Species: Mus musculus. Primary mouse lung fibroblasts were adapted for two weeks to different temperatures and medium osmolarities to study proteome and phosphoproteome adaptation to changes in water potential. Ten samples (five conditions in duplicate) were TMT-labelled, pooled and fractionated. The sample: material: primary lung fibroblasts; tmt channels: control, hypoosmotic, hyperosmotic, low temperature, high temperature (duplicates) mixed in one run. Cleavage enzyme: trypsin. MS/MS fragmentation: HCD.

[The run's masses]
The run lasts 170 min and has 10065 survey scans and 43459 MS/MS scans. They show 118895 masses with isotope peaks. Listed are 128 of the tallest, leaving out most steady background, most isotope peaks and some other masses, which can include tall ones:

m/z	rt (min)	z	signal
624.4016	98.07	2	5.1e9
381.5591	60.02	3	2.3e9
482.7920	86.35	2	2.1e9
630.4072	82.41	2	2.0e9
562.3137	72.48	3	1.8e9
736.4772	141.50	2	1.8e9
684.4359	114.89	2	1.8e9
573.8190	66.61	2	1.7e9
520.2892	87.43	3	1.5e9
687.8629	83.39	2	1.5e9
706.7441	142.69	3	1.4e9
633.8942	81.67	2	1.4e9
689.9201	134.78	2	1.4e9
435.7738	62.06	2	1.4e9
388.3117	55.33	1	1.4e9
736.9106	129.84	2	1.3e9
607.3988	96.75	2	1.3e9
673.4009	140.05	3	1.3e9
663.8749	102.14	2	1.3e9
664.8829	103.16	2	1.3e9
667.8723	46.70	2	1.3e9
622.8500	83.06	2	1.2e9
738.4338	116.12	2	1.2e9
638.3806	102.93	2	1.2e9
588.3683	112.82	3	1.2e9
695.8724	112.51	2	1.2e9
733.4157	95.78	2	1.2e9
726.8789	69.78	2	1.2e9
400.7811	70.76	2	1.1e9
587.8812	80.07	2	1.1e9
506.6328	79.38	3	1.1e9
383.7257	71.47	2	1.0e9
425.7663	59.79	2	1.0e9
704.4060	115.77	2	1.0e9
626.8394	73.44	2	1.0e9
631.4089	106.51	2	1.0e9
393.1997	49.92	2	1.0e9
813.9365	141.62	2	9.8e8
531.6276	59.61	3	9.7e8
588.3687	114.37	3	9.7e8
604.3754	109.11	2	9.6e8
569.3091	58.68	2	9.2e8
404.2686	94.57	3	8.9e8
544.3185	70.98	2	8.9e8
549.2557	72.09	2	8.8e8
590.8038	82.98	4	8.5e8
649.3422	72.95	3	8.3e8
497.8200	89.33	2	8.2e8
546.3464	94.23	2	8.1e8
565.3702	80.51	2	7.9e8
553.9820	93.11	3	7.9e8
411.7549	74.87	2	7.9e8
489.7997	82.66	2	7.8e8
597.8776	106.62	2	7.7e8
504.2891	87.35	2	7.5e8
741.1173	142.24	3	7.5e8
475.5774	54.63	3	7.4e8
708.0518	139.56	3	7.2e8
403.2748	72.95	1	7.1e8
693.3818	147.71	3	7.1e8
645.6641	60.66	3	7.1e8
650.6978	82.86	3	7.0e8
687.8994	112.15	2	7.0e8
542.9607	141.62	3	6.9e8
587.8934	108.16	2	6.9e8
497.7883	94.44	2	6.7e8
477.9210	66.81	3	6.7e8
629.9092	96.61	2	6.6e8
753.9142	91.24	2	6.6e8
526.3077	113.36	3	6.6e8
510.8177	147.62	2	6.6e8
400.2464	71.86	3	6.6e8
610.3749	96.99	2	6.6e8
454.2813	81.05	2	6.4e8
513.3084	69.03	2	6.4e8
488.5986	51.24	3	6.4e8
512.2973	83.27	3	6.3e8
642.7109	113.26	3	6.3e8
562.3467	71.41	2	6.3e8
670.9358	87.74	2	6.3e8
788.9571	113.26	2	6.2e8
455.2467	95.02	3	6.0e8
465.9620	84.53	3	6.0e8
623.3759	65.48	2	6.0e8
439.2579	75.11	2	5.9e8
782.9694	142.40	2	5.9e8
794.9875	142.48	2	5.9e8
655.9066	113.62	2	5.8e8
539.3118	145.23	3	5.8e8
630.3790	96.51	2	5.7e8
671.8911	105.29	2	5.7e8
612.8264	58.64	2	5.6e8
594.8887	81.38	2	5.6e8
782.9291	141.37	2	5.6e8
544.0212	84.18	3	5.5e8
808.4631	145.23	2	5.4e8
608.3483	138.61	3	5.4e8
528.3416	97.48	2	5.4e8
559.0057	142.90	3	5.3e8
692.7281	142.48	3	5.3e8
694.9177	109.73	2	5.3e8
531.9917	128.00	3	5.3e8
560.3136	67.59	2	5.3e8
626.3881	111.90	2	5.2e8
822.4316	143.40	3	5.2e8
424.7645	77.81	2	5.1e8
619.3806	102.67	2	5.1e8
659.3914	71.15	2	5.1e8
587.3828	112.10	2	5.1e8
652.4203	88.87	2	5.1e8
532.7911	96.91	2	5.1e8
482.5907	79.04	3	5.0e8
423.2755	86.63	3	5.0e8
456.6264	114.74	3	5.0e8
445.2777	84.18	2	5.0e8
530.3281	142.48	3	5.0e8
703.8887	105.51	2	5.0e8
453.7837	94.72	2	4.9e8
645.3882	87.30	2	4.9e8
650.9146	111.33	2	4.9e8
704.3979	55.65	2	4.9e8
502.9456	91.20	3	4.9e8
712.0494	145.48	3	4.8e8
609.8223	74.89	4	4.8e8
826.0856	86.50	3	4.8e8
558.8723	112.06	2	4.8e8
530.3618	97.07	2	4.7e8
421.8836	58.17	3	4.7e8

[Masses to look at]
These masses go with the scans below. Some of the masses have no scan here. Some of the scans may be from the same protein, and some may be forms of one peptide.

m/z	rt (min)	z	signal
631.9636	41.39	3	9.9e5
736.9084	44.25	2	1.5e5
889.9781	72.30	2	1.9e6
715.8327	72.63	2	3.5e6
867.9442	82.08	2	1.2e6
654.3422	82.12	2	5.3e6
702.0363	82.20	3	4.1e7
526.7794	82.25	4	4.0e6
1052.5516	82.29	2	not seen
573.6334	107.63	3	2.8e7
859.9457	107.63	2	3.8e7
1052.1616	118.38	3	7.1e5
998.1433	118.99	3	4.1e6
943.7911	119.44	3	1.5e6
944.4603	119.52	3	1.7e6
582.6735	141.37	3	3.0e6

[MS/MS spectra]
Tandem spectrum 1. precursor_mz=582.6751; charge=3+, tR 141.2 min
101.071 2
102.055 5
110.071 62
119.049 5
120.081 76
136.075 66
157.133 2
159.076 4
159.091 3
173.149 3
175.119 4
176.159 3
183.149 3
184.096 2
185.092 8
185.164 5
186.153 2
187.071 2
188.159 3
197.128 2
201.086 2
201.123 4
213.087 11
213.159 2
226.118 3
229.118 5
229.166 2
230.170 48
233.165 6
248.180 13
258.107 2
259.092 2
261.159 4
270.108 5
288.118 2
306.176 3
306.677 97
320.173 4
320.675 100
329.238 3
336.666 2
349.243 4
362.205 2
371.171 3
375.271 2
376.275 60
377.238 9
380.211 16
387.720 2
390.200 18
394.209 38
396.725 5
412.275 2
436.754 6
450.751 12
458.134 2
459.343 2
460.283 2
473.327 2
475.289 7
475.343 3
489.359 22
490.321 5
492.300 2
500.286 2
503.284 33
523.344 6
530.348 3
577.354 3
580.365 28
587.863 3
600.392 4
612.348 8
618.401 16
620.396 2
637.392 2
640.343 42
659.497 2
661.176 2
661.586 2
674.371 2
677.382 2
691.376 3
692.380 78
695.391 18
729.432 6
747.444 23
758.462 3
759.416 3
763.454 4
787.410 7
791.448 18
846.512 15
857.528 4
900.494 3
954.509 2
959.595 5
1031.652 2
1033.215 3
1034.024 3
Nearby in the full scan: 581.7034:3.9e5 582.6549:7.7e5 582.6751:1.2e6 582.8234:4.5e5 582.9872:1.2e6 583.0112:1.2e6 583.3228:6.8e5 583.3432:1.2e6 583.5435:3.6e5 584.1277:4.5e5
Ions assigned: y1 +K(tmt) = 376.275; y2 +L = 489.359; y3 +E = 618.401; y4 +E = 747.444; y5 +V = 846.512; y6 +L = 959.595; b1 +(tmt)-C(cam) = 390.200; b2 +L = 503.284; b3 +H = 640.343; b3++ = 320.675; b4 +F = 787.410; b4++ = 394.209; b5 +L = 900.494; b5++ = 450.751; b6++ +V = 500.286; y3-H2O = 600.392; y4-H2O = 729.432; a1 = 362.205; a2 = 475.289; a3 = 612.348; a4 = 759.416; int LV-CO = 185.164; int VE-CO = 201.123; int LV = 213.159; int VE = 229.118; int FL-CO = 233.165; int EE = 259.092; int FL = 261.159; Imm-E = 102.055; Imm-H = 110.071; Imm-F = 120.081; whole tag = 230.170
Suggested sequence: (tmt)-C(cam)LHFLVEELK(tmt), highly likely, 90%
Protein: Mitofusin-1 (Mfn1, Q811U4)

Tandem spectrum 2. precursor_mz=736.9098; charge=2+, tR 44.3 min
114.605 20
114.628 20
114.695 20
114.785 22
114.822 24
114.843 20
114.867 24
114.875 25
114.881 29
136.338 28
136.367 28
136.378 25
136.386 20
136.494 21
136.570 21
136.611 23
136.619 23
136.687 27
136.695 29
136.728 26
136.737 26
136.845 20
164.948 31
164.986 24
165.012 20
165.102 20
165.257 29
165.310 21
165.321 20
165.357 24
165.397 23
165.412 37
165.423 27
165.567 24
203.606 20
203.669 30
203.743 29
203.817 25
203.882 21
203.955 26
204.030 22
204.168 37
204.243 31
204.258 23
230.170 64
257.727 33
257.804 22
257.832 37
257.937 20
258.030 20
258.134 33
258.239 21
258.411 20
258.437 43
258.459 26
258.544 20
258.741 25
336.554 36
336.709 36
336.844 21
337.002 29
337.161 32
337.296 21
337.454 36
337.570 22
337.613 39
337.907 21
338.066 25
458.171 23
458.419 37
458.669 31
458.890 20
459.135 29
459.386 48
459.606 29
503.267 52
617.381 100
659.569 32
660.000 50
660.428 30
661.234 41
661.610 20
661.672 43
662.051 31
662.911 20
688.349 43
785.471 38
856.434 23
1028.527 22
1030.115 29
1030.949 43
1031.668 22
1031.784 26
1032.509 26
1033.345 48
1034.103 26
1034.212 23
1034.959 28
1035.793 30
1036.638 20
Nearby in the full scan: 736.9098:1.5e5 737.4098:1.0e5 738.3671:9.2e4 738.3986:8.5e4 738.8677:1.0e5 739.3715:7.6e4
Ions assigned: -
Suggested sequence: no reliable match

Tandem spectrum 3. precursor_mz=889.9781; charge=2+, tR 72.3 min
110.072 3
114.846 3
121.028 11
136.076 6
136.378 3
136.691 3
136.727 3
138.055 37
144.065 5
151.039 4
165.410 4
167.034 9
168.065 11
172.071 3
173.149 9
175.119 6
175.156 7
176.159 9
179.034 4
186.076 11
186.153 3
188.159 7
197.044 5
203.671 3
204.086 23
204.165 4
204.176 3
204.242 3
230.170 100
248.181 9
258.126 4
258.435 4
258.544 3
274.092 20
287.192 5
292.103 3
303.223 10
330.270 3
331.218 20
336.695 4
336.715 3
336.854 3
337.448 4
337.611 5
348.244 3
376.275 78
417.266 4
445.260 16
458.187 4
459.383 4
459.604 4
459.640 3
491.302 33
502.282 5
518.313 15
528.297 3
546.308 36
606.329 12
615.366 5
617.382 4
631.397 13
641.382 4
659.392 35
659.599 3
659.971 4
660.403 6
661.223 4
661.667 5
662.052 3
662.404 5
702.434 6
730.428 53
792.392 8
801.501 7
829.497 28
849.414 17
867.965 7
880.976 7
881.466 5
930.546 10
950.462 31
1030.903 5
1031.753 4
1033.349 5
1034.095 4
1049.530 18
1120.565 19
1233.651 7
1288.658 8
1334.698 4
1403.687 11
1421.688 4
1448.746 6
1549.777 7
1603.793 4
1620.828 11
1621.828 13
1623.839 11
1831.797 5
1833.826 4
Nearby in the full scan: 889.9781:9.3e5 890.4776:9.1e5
Ions assigned: y1 +K(tmt) = 376.275; y2 +D = 491.302; y3 +D = 606.329; y5 +GE = 792.392; y6 +G = 849.414; y7 +T = 950.462; y8 +V = 1049.530; y9 +A = 1120.565; y10 +L = 1233.651; y11 +T = 1334.698; y12 +N = 1448.746; b1 +(tmt)-T = 331.218; b2 +N = 445.260; b3 +T = 546.308; b4 +L = 659.392; b5 +A = 730.428; b6 +V = 829.497; b7 +T = 930.546; b11 = 1288.658; b12 +D = 1403.687; b3-H2O = 528.297; b4-H2O = 641.382; a1 = 303.223; a2 = 417.266; a3 = 518.313; a4 = 631.397; a5 = 702.434; a6 = 801.501; precursor-H2O++ = 880.976; precursor-NH3++ = 881.466; whole tag = 230.170
Suggested sequence: (tmt)-TNTLAVTGGEDDK(tmt), almost certain, 99%
Protein: Angio-associated migratory cell protein (Aamp, J3QN89)

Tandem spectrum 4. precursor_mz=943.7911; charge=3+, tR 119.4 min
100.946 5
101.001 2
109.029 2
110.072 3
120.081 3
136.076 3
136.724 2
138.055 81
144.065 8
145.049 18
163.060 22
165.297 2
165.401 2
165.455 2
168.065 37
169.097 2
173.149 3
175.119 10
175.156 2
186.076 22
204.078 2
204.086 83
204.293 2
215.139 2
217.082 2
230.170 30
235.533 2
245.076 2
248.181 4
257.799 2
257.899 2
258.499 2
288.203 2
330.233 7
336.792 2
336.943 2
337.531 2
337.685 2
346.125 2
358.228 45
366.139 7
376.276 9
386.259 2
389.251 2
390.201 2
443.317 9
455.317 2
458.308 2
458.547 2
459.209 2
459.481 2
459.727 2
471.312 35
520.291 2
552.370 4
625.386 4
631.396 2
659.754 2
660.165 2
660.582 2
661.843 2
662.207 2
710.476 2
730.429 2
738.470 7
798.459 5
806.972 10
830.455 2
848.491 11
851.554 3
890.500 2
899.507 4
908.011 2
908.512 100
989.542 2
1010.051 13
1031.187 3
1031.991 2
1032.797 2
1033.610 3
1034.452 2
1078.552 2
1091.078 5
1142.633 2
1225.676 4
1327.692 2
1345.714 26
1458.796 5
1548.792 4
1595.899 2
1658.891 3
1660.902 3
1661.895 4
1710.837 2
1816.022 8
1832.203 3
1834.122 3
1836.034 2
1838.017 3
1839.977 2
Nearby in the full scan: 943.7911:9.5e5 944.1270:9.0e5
Ions assigned: y1 +R = 175.119; y2 +I = 288.203; y3 +T = 389.251; y4 +M = 520.291; y10 = 1142.633; b1 +(tmt)-Q = 358.228; b2 +I = 471.312; b4 +PG = 625.386; b5 +L = 738.470; b6 +I = 851.554; a1 = 330.233; a2 = 443.317; a5 = 710.476; HexNAc fragment oxonium = 138.055; HexNAc fragment oxonium = 144.065; HexNAc-2H2O oxonium = 168.065; HexNAc-H2O oxonium = 186.076; HexNAc oxonium = 204.086; HexHexNAc oxonium = 366.139; Y0++ = 806.972; Y1++ = 908.512; Y2++ = 1010.051; Y3++ = 1091.078; Y1 = 1816.022; int TI = 215.139; whole tag = 230.170
Suggested sequence: (tmt)-QIPGLIQN(HexNAc2Hex5)MTIR, highly likely, 90%
Protein: Extracellular matrix protein 1 (Ecm1, Q61508)

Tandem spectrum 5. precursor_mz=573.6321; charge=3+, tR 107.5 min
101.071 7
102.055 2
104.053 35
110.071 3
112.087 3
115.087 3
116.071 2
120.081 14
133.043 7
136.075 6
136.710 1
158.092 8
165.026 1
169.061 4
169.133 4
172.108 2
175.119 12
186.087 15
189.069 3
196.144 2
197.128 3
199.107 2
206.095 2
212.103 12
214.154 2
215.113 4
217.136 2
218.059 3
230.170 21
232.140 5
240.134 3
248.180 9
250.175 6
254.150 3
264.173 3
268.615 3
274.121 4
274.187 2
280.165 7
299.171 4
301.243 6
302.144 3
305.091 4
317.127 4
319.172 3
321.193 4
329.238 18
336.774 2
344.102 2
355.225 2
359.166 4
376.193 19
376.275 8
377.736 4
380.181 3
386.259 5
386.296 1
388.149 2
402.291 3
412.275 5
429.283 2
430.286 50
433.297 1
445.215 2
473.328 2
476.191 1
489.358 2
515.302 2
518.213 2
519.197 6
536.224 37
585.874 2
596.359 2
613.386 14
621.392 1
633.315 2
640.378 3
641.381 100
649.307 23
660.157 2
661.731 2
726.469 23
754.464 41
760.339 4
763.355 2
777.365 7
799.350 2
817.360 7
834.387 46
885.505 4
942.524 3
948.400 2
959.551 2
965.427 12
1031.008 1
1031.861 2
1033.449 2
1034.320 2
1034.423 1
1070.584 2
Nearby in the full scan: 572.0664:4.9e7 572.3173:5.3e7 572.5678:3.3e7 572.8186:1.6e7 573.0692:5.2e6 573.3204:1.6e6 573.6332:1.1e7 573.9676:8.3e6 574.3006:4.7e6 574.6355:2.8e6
Ions assigned: y1 +R = 175.119; y2 +G = 232.140; y3 +S = 319.172; y4 +G = 376.193; y5 +C(cam) = 536.224; y5++ = 268.615; y6 +L = 649.307; y7 +Q = 777.365; y8 +G = 834.387; y9 +M = 965.427; b1 +(tmt)-V = 329.238; b2 +T = 430.286; b4 +PN = 641.381; b5 +L = 754.464; b6 +M = 885.505; b7 +G = 942.524; b8 +Q = 1070.584; y1-NH3 = 158.092; y2-NH3 = 215.113; y3-NH3 = 302.144; y4-NH3 = 359.166; y5-H2O = 518.213; y5-NH3 = 519.197; y7-NH3 = 760.339; y7-H2O++ = 380.181; y8-NH3 = 817.360; y9-NH3 = 948.400; b2-H2O = 412.275; a1 = 301.243; a2 = 402.291; a4 = 613.386; a5 = 726.469; int GQ = 186.087; int MG = 189.069; int TP = 199.107; int PN = 212.103; int C(cam)G = 218.059; int LC(cam) = 274.121; int GQL = 299.171; int C(cam)GS = 305.091; int MGQ = 317.127; Imm-Q = 101.071; Imm-M = 104.053; Imm-R-NH3 = 112.087; Imm-C(cam) = 133.043; whole tag = 230.170
Suggested sequence: (tmt)-VTPNLMGQLC(cam)GSGR, almost certain, 99%
Protein: Extracellular matrix protein 1 (Ecm1, Q61508)

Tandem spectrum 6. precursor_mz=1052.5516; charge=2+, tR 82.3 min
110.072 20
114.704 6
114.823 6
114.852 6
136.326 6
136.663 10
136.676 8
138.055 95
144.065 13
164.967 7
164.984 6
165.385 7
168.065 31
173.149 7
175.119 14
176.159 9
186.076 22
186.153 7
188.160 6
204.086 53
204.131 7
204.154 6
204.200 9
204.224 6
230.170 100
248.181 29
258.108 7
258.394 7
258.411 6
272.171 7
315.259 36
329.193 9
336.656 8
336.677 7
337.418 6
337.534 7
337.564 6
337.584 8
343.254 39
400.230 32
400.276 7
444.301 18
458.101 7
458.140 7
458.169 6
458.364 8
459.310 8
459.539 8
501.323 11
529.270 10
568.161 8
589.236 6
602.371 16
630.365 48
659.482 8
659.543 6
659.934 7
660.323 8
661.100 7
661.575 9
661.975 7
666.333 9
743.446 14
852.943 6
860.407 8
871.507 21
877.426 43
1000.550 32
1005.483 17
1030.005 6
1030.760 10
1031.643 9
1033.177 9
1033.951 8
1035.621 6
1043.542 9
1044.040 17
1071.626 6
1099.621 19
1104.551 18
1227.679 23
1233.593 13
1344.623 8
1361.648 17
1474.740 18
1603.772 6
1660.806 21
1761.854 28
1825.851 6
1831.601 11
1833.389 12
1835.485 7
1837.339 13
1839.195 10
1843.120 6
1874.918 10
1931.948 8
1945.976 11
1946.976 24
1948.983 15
Ions assigned: y1 +R = 175.119; y2 +P = 272.171; y3 +G = 329.193; y4 +A = 400.230; y5 +E = 529.270; y6 +H = 666.333; y8 +PN = 877.426; y9 +Q = 1005.483; y10 +V = 1104.551; y11 +E = 1233.593; y12 +Q = 1361.648; y13 +L = 1474.740; y14 +E = 1603.772; y15 +G = 1660.806; y16 +T = 1761.854; b1 +(tmt)-L = 343.254; b2 +T = 444.301; b3 +G = 501.323; b4 +E = 630.365; b5 +L = 743.446; b6 +Q = 871.507; b7 +E = 1000.550; b8 +V = 1099.621; b9 +Q = 1227.679; b13++ = 852.943; y8-NH3 = 860.407; y12-NH3 = 1344.623; a1 = 315.259; a4 = 602.371; a8 = 1071.626; precursor-H2O++ = 1043.542; precursor-NH3++ = 1044.040; int QE = 258.108; Imm-H = 110.072; whole tag = 230.170
Suggested sequence: (tmt)-LTGELQEVQPNHEAGPR, almost certain, 99%
Protein: Golgi integral membrane protein 4 (Golim4, Q8BXA1)

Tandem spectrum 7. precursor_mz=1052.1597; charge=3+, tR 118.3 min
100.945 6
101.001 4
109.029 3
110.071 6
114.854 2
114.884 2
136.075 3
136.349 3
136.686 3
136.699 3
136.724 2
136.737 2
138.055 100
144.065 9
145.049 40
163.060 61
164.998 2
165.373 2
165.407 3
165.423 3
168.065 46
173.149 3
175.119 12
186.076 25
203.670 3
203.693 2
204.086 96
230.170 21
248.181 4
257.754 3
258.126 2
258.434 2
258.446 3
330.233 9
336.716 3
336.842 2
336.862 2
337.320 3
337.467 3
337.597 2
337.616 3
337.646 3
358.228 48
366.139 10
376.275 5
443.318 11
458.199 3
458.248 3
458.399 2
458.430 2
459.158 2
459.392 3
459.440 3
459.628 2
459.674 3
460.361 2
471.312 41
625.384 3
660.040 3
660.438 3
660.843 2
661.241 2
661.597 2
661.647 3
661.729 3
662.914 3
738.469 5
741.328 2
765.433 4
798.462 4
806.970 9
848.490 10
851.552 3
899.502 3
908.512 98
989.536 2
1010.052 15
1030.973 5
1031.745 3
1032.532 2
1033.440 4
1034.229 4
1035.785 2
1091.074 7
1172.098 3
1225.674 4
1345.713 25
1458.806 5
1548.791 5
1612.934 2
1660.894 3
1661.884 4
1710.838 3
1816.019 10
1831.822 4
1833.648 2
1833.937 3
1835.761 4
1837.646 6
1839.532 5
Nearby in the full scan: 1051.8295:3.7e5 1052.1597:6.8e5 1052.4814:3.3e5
Ions assigned: y1 +R = 175.119; b1 +(tmt)-Q = 358.228; b2 +I = 471.312; b4 +PG = 625.384; b5 +L = 738.469; b6 +I = 851.552; a1 = 330.233; a2 = 443.318; HexNAc fragment oxonium = 138.055; HexNAc fragment oxonium = 144.065; HexNAc-2H2O oxonium = 168.065; HexNAc-H2O oxonium = 186.076; HexNAc oxonium = 204.086; HexHexNAc oxonium = 366.139; Y0++ = 806.970; Y1++ = 908.512; Y2++ = 1010.052; Y3++ = 1091.074; Y4++ = 1172.098; Y0 = 1612.934; Y1 = 1816.019; whole tag = 230.170
Suggested sequence: (tmt)-QIPGLIQN(HexNAc2Hex7)MTIR as its M+1 isotope, highly likely, 90%
Protein: Extracellular matrix protein 1 (Ecm1, Q61508)

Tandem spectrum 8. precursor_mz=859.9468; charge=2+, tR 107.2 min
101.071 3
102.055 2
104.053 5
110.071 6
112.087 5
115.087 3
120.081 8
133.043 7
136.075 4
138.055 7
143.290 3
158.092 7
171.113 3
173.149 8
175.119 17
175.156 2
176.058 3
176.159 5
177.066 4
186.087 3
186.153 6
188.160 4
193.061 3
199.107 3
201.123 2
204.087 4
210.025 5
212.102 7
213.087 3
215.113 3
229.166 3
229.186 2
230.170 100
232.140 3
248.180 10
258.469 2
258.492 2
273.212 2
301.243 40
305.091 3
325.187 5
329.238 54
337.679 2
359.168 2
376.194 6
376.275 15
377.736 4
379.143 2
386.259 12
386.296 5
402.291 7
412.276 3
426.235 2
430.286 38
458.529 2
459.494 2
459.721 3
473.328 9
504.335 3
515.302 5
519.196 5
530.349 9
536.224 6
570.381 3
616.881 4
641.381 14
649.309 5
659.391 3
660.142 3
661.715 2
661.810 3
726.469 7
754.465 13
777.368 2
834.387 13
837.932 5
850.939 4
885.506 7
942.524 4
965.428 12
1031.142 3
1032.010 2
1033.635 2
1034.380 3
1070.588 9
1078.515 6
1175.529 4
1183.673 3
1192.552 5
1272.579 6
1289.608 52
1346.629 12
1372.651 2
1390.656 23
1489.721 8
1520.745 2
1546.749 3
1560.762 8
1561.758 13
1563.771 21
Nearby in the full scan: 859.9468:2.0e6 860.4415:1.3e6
The same neutral mass as scan 5, in a different charge state and at about the same time. Shared peaks include that scan's y1, y2, y4, y5, y6, y7, y8 and y9.
Ions assigned: y1 +R = 175.119; y2 +G = 232.140; y4 +GS = 376.194; y5 +C(cam) = 536.224; y6 +L = 649.309; y7 +Q = 777.368; y8 +G = 834.387; y9 +M = 965.428; y10 +L = 1078.515; y11 +N = 1192.552; y12 +P = 1289.608; y13 +T = 1390.656; b1 +(tmt)-V = 329.238; b2 +T = 430.286; b4 +PN = 641.381; b5 +L = 754.465; b6 +M = 885.506; b7 +G = 942.524; b8 +Q = 1070.588; b9 +L = 1183.673; y1-NH3 = 158.092; y2-NH3 = 215.113; y4-NH3 = 359.168; y5-NH3 = 519.196; y11-NH3 = 1175.529; y12-NH3 = 1272.579; y13-H2O = 1372.651; b2-H2O = 412.276; a1 = 301.243; a2 = 402.291; a5 = 726.469; precursor-H2O++ = 850.939; int TP-CO = 171.113; int GQ = 186.087; int TP = 199.107; int PN = 212.102; int C(cam)GS = 305.091; int PNL = 325.187; int TPNL = 426.235; Imm-Q = 101.071; Imm-M = 104.053; Imm-R-NH3 = 112.087; Imm-C(cam) = 133.043; whole tag = 230.170
Suggested sequence: (tmt)-VTPNLMGQLC(cam)GSGR, almost certain, 99%
Protein: Extracellular matrix protein 1 (Ecm1, Q61508)

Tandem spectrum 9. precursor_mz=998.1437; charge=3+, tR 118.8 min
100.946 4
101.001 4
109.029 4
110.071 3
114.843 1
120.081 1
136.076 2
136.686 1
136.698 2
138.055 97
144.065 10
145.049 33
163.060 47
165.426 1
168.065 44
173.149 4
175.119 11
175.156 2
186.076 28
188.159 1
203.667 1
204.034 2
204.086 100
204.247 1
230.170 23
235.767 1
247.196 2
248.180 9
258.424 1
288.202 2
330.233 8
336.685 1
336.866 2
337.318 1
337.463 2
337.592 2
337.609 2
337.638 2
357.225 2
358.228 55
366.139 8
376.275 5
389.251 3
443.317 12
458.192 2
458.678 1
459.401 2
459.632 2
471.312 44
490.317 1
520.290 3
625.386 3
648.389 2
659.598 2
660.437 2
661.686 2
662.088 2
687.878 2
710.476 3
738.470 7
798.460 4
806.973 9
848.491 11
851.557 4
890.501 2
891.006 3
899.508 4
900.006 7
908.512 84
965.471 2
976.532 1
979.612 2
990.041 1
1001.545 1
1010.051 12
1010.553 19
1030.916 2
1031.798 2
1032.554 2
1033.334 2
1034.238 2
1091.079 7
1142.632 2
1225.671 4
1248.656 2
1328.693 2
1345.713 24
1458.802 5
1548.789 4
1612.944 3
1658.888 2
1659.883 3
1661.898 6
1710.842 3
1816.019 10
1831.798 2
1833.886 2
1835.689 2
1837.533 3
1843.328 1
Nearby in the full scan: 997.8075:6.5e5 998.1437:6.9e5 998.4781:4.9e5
Ions assigned: y1 +R = 175.119; y2 +I = 288.202; y3 +T = 389.251; y4 +M = 520.290; y10 = 1142.632; b1 +(tmt)-Q = 358.228; b2 +I = 471.312; b4 +PG = 625.386; b5 +L = 738.470; b6 +I = 851.557; b7 +Q = 979.612; a1 = 330.233; a2 = 443.317; a5 = 710.476; HexNAc fragment oxonium = 138.055; HexNAc fragment oxonium = 144.065; HexNAc-2H2O oxonium = 168.065; HexNAc-H2O oxonium = 186.076; HexNAc oxonium = 204.086; HexHexNAc oxonium = 366.139; Y0++ = 806.973; Y1++ = 908.512; Y2++ = 1010.051; Y3++ = 1091.079; Y0 = 1612.944; Y1 = 1816.019; whole tag = 230.170; Y2++ isotope = 1010.553
Suggested sequence: (tmt)-QIPGLIQN(HexNAc2Hex6)MTIR as its M+1 isotope, highly likely, 90%
Protein: Extracellular matrix protein 1 (Ecm1, Q61508)

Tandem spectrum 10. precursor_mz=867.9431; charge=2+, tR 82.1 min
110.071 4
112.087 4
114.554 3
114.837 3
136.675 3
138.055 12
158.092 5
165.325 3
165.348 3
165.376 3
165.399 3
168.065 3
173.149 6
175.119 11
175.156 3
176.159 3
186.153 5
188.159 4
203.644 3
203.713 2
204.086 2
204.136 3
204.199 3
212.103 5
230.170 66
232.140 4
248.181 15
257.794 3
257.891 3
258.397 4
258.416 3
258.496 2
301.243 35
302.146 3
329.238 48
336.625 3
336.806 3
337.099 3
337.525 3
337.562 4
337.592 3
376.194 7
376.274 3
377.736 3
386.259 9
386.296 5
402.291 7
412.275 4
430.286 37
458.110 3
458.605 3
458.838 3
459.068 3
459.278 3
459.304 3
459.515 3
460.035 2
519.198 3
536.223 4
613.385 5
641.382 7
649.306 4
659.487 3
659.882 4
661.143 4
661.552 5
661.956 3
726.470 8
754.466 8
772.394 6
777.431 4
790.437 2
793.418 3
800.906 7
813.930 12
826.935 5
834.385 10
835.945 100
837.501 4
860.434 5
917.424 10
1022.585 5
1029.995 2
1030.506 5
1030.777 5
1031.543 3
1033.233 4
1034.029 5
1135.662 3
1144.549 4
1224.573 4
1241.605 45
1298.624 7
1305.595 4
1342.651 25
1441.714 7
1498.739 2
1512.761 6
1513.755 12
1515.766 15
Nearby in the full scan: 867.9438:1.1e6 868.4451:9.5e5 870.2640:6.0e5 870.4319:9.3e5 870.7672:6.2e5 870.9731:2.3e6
Against scan 8, the neutral mass is about 15.99 Da heavier. The peaks in common include that scan's b4, b5, y1, y2, y4, y5, y6 and y8. Shifted by that mass: scan 8's y12 to 1305.595.
Ions assigned: y1 +R = 175.119; y2 +G = 232.140; y4 +GS = 376.194; y5 +C(cam) = 536.223; y6 +L = 649.306; y8 +GQ = 834.385; y12 = 1305.595; b1 +(tmt)-V = 329.238; b2 +T = 430.286; b4 +PN = 641.382; b5 +L = 754.466; y1-NH3 = 158.092; y3-NH3 = 302.146; y5-NH3 = 519.198; y9-CH4SO = 917.424; y10-CH4SO = 1030.506; y11-CH4SO = 1144.549; y12-CH4SO = 1241.605; y13-CH4SO = 1342.651; b2-H2O = 412.275; b6-CH4SO = 837.501; b8-CH4SO = 1022.585; b9-CH4SO = 1135.662; a1 = 301.243; a2 = 402.291; a4 = 613.385; a5 = 726.470; precursor-CH4SO++ = 835.945; Imm-R-NH3 = 112.087; whole tag = 230.170
Suggested sequence: (tmt)-VTPNLM(ox)GQLC(cam)GSGR, almost certain, 99%
Protein: Extracellular matrix protein 1 (Ecm1, Q61508)

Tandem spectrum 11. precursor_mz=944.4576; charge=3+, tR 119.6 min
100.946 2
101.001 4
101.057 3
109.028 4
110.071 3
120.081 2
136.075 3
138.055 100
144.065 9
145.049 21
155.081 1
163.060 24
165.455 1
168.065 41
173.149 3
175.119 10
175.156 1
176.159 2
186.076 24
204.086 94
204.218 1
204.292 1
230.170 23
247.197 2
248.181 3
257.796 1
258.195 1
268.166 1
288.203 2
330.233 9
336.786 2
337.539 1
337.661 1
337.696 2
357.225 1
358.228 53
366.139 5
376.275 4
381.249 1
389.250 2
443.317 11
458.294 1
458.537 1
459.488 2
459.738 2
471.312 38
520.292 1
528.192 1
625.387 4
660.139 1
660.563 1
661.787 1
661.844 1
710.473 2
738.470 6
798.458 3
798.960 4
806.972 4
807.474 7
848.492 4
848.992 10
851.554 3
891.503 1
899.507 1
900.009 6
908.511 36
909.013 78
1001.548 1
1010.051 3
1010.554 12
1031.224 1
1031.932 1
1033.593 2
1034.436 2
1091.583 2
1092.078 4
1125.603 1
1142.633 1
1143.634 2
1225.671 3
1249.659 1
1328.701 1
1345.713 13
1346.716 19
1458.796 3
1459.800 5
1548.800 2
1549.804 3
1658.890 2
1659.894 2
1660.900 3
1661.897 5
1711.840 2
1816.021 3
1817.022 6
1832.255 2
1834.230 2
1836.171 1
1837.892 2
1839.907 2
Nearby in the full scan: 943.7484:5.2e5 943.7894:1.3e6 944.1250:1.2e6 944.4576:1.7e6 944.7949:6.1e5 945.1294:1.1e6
Ions assigned: y1 +R = 175.119; y2 +I = 288.203; y3 +T = 389.250; y4 +M = 520.292; y10 = 1142.633; b1 +(tmt)-Q = 358.228; b2 +I = 471.312; b4 +PG = 625.387; b5 +L = 738.470; b6 +I = 851.554; y10-NH3 = 1125.603; a1 = 330.233; a2 = 443.317; a5 = 710.473; HexNAc fragment oxonium = 138.055; HexNAc fragment oxonium = 144.065; HexNAc-2H2O oxonium = 168.065; HexNAc-H2O oxonium = 186.076; HexNAc oxonium = 204.086; HexHexNAc oxonium = 366.139; Hex2HexNAc oxonium = 528.192; Y0++ = 806.972; Y1++ = 908.511; Y2++ = 1010.051; Y1 = 1816.021; int PG = 155.081; int IPG = 268.166; int IPGL = 381.249; whole tag = 230.170; Y0++ isotope = 807.474; Y1++ isotope = 909.013; Y2++ isotope = 1010.554; y10 isotope = 1143.634; Y1 isotope = 1817.022
Suggested sequence: (tmt)-QIPGLIQN(HexNAc2Hex5)MTIR as its M+2 isotope, highly likely, 90%
Protein: Extracellular matrix protein 1 (Ecm1, Q61508)

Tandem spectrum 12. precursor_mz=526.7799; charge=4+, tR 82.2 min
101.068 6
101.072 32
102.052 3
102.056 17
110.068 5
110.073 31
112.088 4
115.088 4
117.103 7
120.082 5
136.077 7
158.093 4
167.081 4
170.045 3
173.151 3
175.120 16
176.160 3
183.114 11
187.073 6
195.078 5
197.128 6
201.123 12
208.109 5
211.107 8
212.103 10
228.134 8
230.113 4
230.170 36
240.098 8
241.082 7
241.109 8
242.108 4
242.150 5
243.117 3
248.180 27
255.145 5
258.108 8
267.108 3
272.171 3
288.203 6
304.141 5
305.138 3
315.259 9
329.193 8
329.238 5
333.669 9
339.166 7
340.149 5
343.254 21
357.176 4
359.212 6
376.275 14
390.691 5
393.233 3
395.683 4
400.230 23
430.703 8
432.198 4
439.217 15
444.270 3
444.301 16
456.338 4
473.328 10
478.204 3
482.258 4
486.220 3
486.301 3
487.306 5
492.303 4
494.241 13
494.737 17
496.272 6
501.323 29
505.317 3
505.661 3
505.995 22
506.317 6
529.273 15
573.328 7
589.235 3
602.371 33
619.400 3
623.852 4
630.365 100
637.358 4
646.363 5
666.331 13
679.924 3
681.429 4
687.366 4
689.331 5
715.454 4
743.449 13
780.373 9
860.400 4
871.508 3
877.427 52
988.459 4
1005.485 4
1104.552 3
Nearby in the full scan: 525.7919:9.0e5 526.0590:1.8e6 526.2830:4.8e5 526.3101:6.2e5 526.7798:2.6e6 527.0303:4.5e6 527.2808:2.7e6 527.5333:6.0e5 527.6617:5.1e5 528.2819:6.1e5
Same neutral mass as scan 6, at another charge and at about the same time. Recurring here: that scan's y2, y3, y4, y5, y6, y8, y9 and y10.
Ions assigned: y1 +R = 175.120; y2 +P = 272.171; y3 +G = 329.193; y4 +A = 400.230; y5 +E = 529.273; y6 +H = 666.331; y6++ = 333.669; y7 +N = 780.373; y7++ = 390.691; y8 +P = 877.427; y8++ = 439.217; y9 +Q = 1005.485; y10 +V = 1104.552; b1 +(tmt)-L = 343.254; b2 +T = 444.301; b3 +G = 501.323; b4 +E = 630.365; b5 +L = 743.449; b6 +Q = 871.508; y1-NH3 = 158.093; y2-NH3 = 255.145; y8-NH3 = 860.400; y8-NH3++ = 430.703; y9-NH3 = 988.459; y9-H2O++ = 494.241; y9-NH3++ = 494.737; a1 = 315.259; a3 = 473.328; a4 = 602.371; a5 = 715.454; int GE = 187.073; int PN = 212.103; int VQ = 228.134; int QE-CO = 230.113; int QE-H2O = 240.098; int LQ = 242.150; int QE = 258.108; int HE = 267.108; int QEV-H2O = 339.166; int QEV = 357.176; int PNHE = 478.204; Imm-Q = 101.072; Imm-E = 102.056; Imm-H = 110.073; Imm-R-NH3 = 112.088; whole tag = 230.170
Suggested sequence: (tmt)-LTGELQEVQPNHEAGPR, almost certain, 99%
Protein: Golgi integral membrane protein 4 (Golim4, Q8BXA1)

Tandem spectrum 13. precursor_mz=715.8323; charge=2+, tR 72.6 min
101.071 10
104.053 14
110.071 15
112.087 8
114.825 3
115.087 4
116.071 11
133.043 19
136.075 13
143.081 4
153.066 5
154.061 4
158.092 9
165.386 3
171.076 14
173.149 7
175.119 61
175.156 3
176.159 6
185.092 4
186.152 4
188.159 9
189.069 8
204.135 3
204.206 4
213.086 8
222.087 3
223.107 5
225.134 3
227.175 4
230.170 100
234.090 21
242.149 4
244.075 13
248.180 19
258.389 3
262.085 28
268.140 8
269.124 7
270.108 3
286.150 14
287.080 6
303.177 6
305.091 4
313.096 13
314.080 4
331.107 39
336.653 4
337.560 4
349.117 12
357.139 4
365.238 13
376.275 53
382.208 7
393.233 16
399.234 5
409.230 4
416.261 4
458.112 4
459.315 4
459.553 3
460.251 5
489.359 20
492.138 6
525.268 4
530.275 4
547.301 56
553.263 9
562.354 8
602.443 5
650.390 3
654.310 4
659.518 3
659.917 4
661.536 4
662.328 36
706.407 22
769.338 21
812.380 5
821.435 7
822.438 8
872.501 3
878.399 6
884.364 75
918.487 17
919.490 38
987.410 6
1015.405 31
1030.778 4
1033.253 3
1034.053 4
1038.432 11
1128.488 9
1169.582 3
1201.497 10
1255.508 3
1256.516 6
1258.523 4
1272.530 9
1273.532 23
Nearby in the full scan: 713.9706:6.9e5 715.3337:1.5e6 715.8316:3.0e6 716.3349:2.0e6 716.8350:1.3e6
Ions assigned: y1 +R = 175.119; y2 +Q = 303.177; y3 +L = 416.261; y4 +M = 547.301; y5 +D = 662.328; y7 +TD = 878.399; y8 +C(cam) = 1038.432; b1 +(tmt)-Y = 393.233; b2 +C(cam) = 553.263; b3 +T = 654.310; b4 +D = 769.338; b5 +D = 884.364; b6 +M = 1015.405; b7 +L = 1128.488; y1-NH3 = 158.092; y2-NH3 = 286.150; y3-NH3 = 399.234; y4-NH3 = 530.275; a1 = 365.238; a2 = 525.268; a6 = 987.410; int C(cam)TDD = 492.138; Imm-Q = 101.071; Imm-M = 104.053; Imm-R-NH3 = 112.087; Imm-C(cam) = 133.043; Imm-Y = 136.075; whole tag = 230.170
Suggested sequence: (tmt)-YC(cam)TDDMLQR, almost certain, 99%
Protein: Putative pre-mRNA-splicing factor ATP-dependent RNA helicase DHX32 (Dhx32, Q8BZS9)

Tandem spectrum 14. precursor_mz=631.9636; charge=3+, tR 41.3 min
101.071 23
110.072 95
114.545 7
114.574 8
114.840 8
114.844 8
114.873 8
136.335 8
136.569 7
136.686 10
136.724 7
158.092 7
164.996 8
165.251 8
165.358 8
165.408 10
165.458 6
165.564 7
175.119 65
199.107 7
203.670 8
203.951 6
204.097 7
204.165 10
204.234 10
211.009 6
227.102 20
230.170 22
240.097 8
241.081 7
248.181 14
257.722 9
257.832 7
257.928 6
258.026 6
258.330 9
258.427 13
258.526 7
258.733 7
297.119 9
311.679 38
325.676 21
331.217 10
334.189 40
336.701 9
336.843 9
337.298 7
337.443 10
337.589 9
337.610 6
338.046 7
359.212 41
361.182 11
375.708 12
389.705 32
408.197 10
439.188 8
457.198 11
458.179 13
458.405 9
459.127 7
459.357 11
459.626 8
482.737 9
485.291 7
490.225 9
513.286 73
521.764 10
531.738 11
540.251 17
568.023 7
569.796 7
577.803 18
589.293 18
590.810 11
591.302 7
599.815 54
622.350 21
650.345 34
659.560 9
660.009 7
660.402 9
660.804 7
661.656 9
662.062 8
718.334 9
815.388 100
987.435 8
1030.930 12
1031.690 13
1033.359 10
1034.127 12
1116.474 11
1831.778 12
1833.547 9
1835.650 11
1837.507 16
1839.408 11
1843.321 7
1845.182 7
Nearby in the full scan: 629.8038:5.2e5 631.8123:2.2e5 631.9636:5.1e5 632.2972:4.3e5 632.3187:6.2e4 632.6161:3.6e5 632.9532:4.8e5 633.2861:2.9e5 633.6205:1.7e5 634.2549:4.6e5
Ions assigned: y1 +R = 175.119; y3 +AD = 361.182; y4 +E = 490.225; y5 +V = 589.293; y6 +E = 718.334; y7 +P = 815.388; y7++ = 408.197; y9 +GD = 987.435; y10 +E = 1116.474; b1 +(tmt)-E = 359.212; b3 +PG = 513.286; b4 +H = 650.345; b4++ = 325.676; b5++ +Q = 389.705; b7++ +EG = 482.737; b8++ +D = 540.251; y1-NH3 = 158.092; y2-H2O++ = 136.569; y8-NH3++ = 457.198; b8-NH3++ = 531.738; a1 = 331.217; a3 = 485.291; a4 = 622.350; int PE-CO = 199.107; int PE = 227.102; Imm-Q = 101.071; Imm-H = 110.072; whole tag = 230.170
Suggested sequence: (tmt)-EPGHQEGDPEVEADR, almost certain, 99%
Protein: Golgi integral membrane protein 4 (Golim4, Q8BXA1)

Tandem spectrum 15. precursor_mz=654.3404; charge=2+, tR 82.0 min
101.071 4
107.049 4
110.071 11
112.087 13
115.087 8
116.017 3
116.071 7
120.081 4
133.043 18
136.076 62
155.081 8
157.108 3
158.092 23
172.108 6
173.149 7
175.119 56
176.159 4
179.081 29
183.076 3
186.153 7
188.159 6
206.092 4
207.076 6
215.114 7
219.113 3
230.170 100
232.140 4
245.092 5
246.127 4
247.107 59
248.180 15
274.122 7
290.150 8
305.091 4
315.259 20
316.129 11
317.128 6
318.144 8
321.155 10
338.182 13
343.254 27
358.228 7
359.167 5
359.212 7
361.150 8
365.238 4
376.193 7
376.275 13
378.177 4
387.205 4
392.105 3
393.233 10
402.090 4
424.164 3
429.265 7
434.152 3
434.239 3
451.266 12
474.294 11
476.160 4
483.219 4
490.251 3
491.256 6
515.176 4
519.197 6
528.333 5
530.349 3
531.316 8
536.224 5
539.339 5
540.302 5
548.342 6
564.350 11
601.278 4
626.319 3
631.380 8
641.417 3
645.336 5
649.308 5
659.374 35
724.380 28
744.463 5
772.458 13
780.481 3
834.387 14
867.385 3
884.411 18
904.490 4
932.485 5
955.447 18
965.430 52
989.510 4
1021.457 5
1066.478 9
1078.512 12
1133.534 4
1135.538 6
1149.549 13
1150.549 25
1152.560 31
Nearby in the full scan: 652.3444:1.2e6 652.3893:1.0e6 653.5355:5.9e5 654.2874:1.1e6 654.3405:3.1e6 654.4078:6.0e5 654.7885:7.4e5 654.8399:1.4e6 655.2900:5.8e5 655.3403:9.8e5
Compared with scan 5, this peptide measures about 411.21 Da lighter. Shared peaks include scan 5's y1, y2, y4, y5, y6, y8 and y9. Moved by the same mass: scan 5's b5 to 343.254 (b1 here), b6 to 474.294 (b2 here), b7 to 531.316 (b3 here), b8 to 659.374 (b4 here).
Ions assigned: y1 +R = 175.119; y2 +G = 232.140; y4 +GS = 376.193; y5 +C(cam) = 536.224; y6 +L = 649.308; y8 +GQ = 834.387; y9 +M = 965.430; y9++ = 483.219; b1 +(tmt)-L = 343.254; b2 +M = 474.294; b3 +G = 531.316; b4 +Q = 659.374; b5 +L = 772.458; b6 +C(cam) = 932.485; b7 +G = 989.510; y1-H2O = 157.108; y1-NH3 = 158.092; y2-NH3 = 215.114; y4-NH3 = 359.167; y5-NH3 = 519.197; a1 = 315.259; a4 = 631.380; a5 = 744.463; a6 = 904.490; precursor-H2O++ = 645.336; int C(cam)GS = 305.091; int MGQ = 317.128; Imm-Q = 101.071; Imm-R-NH3 = 112.087; Imm-C(cam) = 133.043; whole tag = 230.170
Suggested sequence: (tmt)-LMGQLC(cam)GSGR, almost certain, 99%
Protein: Extracellular matrix protein 1 (Ecm1, Q61508)

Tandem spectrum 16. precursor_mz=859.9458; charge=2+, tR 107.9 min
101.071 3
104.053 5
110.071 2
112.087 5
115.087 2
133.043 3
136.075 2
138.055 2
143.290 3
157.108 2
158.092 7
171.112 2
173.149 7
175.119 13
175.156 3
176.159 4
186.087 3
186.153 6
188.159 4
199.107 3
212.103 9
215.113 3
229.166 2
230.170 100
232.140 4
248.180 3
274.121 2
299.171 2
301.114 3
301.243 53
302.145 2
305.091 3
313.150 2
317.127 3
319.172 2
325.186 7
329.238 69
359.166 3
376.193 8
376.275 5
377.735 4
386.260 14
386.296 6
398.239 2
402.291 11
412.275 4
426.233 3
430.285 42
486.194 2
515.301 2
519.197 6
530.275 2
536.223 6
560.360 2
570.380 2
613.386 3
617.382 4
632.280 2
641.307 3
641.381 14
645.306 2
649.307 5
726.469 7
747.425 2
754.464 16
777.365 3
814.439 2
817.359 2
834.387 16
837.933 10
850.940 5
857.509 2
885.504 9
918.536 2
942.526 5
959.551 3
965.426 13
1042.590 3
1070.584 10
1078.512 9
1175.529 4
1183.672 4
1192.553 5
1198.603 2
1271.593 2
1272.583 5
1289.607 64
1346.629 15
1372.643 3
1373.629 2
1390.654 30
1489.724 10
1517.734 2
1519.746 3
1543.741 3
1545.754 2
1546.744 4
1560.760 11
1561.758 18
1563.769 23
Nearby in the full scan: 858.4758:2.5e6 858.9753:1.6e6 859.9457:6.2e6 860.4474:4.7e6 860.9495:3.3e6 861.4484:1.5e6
Same precursor as scan 8. Shared peaks include scan 8's y6, y7, y8, y9, y10, y11, y12 and y13.
Ions assigned: y1 +R = 175.119; y2 +G = 232.140; y3 +S = 319.172; y4 +G = 376.193; y5 +C(cam) = 536.223; y6 +L = 649.307; y7 +Q = 777.365; y8 +G = 834.387; y9 +M = 965.426; y10 +L = 1078.512; y11 +N = 1192.553; y12 +P = 1289.607; y12++ = 645.306; y13 +T = 1390.654; b1 +(tmt)-V = 329.238; b2 +T = 430.285; b4 +PN = 641.381; b5 +L = 754.464; b6 +M = 885.504; b7 +G = 942.526; b8 +Q = 1070.584; b9 +L = 1183.672; y1-H2O = 157.108; y1-NH3 = 158.092; y2-NH3 = 215.113; y3-NH3 = 302.145; y4-NH3 = 359.166; y5-NH3 = 519.197; y6-NH3 = 632.280; y8-NH3 = 817.359; y11-NH3 = 1175.529; y12-H2O = 1271.593; y12-NH3 = 1272.583; y13-H2O = 1372.643; y13-NH3 = 1373.629; b2-H2O = 412.275; a1 = 301.243; a2 = 402.291; a4 = 613.386; a5 = 726.469; a6 = 857.509; a8 = 1042.590; precursor-H2O++ = 850.940; int TP-CO = 171.112; int GQ = 186.087; int TP = 199.107; int PN = 212.103; int LC(cam) = 274.121; int GQL = 299.171; int C(cam)GS = 305.091; int TPN = 313.150; int MGQ = 317.127; int PNL = 325.186; int TPNL = 426.233; int PNLMGQ = 641.307; Imm-Q = 101.071; Imm-M = 104.053; Imm-R-NH3 = 112.087; Imm-C(cam) = 133.043; whole tag = 230.170
Suggested sequence: (tmt)-VTPNLMGQLC(cam)GSGR, almost certain, 99%
Protein: Extracellular matrix protein 1 (Ecm1, Q61508)

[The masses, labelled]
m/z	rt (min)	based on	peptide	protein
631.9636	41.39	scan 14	(tmt)-EPGHQEGDPEVEADR	Golim4
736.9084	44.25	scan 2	unlabelled	-
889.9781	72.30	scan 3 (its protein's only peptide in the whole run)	(tmt)-TNTLAVTGGEDDK(tmt)	Aamp (rests on one peptide)
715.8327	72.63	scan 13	(tmt)-YC(cam)TDDMLQR	Dhx32
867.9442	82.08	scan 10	(tmt)-VTPNLM(ox)GQLC(cam)GSGR	Ecm1
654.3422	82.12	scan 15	(tmt)-LMGQLC(cam)GSGR	Ecm1
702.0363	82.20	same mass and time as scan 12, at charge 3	(tmt)-LTGELQEVQPNHEAGPR	Golim4
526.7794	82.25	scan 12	(tmt)-LTGELQEVQPNHEAGPR	Golim4
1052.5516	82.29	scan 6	(tmt)-LTGELQEVQPNHEAGPR	Golim4
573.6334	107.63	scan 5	(tmt)-VTPNLMGQLC(cam)GSGR	Ecm1
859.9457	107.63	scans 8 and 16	(tmt)-VTPNLMGQLC(cam)GSGR	Ecm1
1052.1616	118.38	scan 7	(tmt)-QIPGLIQN(HexNAc2Hex7)MTIR as its M+1 isotope	Ecm1
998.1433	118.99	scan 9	(tmt)-QIPGLIQN(HexNAc2Hex6)MTIR as its M+1 isotope	Ecm1
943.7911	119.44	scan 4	(tmt)-QIPGLIQN(HexNAc2Hex5)MTIR	Ecm1
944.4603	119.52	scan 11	(tmt)-QIPGLIQN(HexNAc2Hex5)MTIR as its M+2 isotope	Ecm1
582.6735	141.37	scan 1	(tmt)-C(cam)LHFLVEELK(tmt)	Mfn1

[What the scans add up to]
- Scans 4, 5, 7, 8, 9, 10, 11, 15 and 16: 3 peptides of Extracellular matrix protein 1 (Ecm1, Q61508). These scans cover residues 436-449 and 456-467 of its 559 residues.
- Scans 6, 12 and 14: 2 peptides of Golgi integral membrane protein 4 (Golim4, Q8BXA1). These scans cover residues 248-264 and 491-505 of its 655 residues.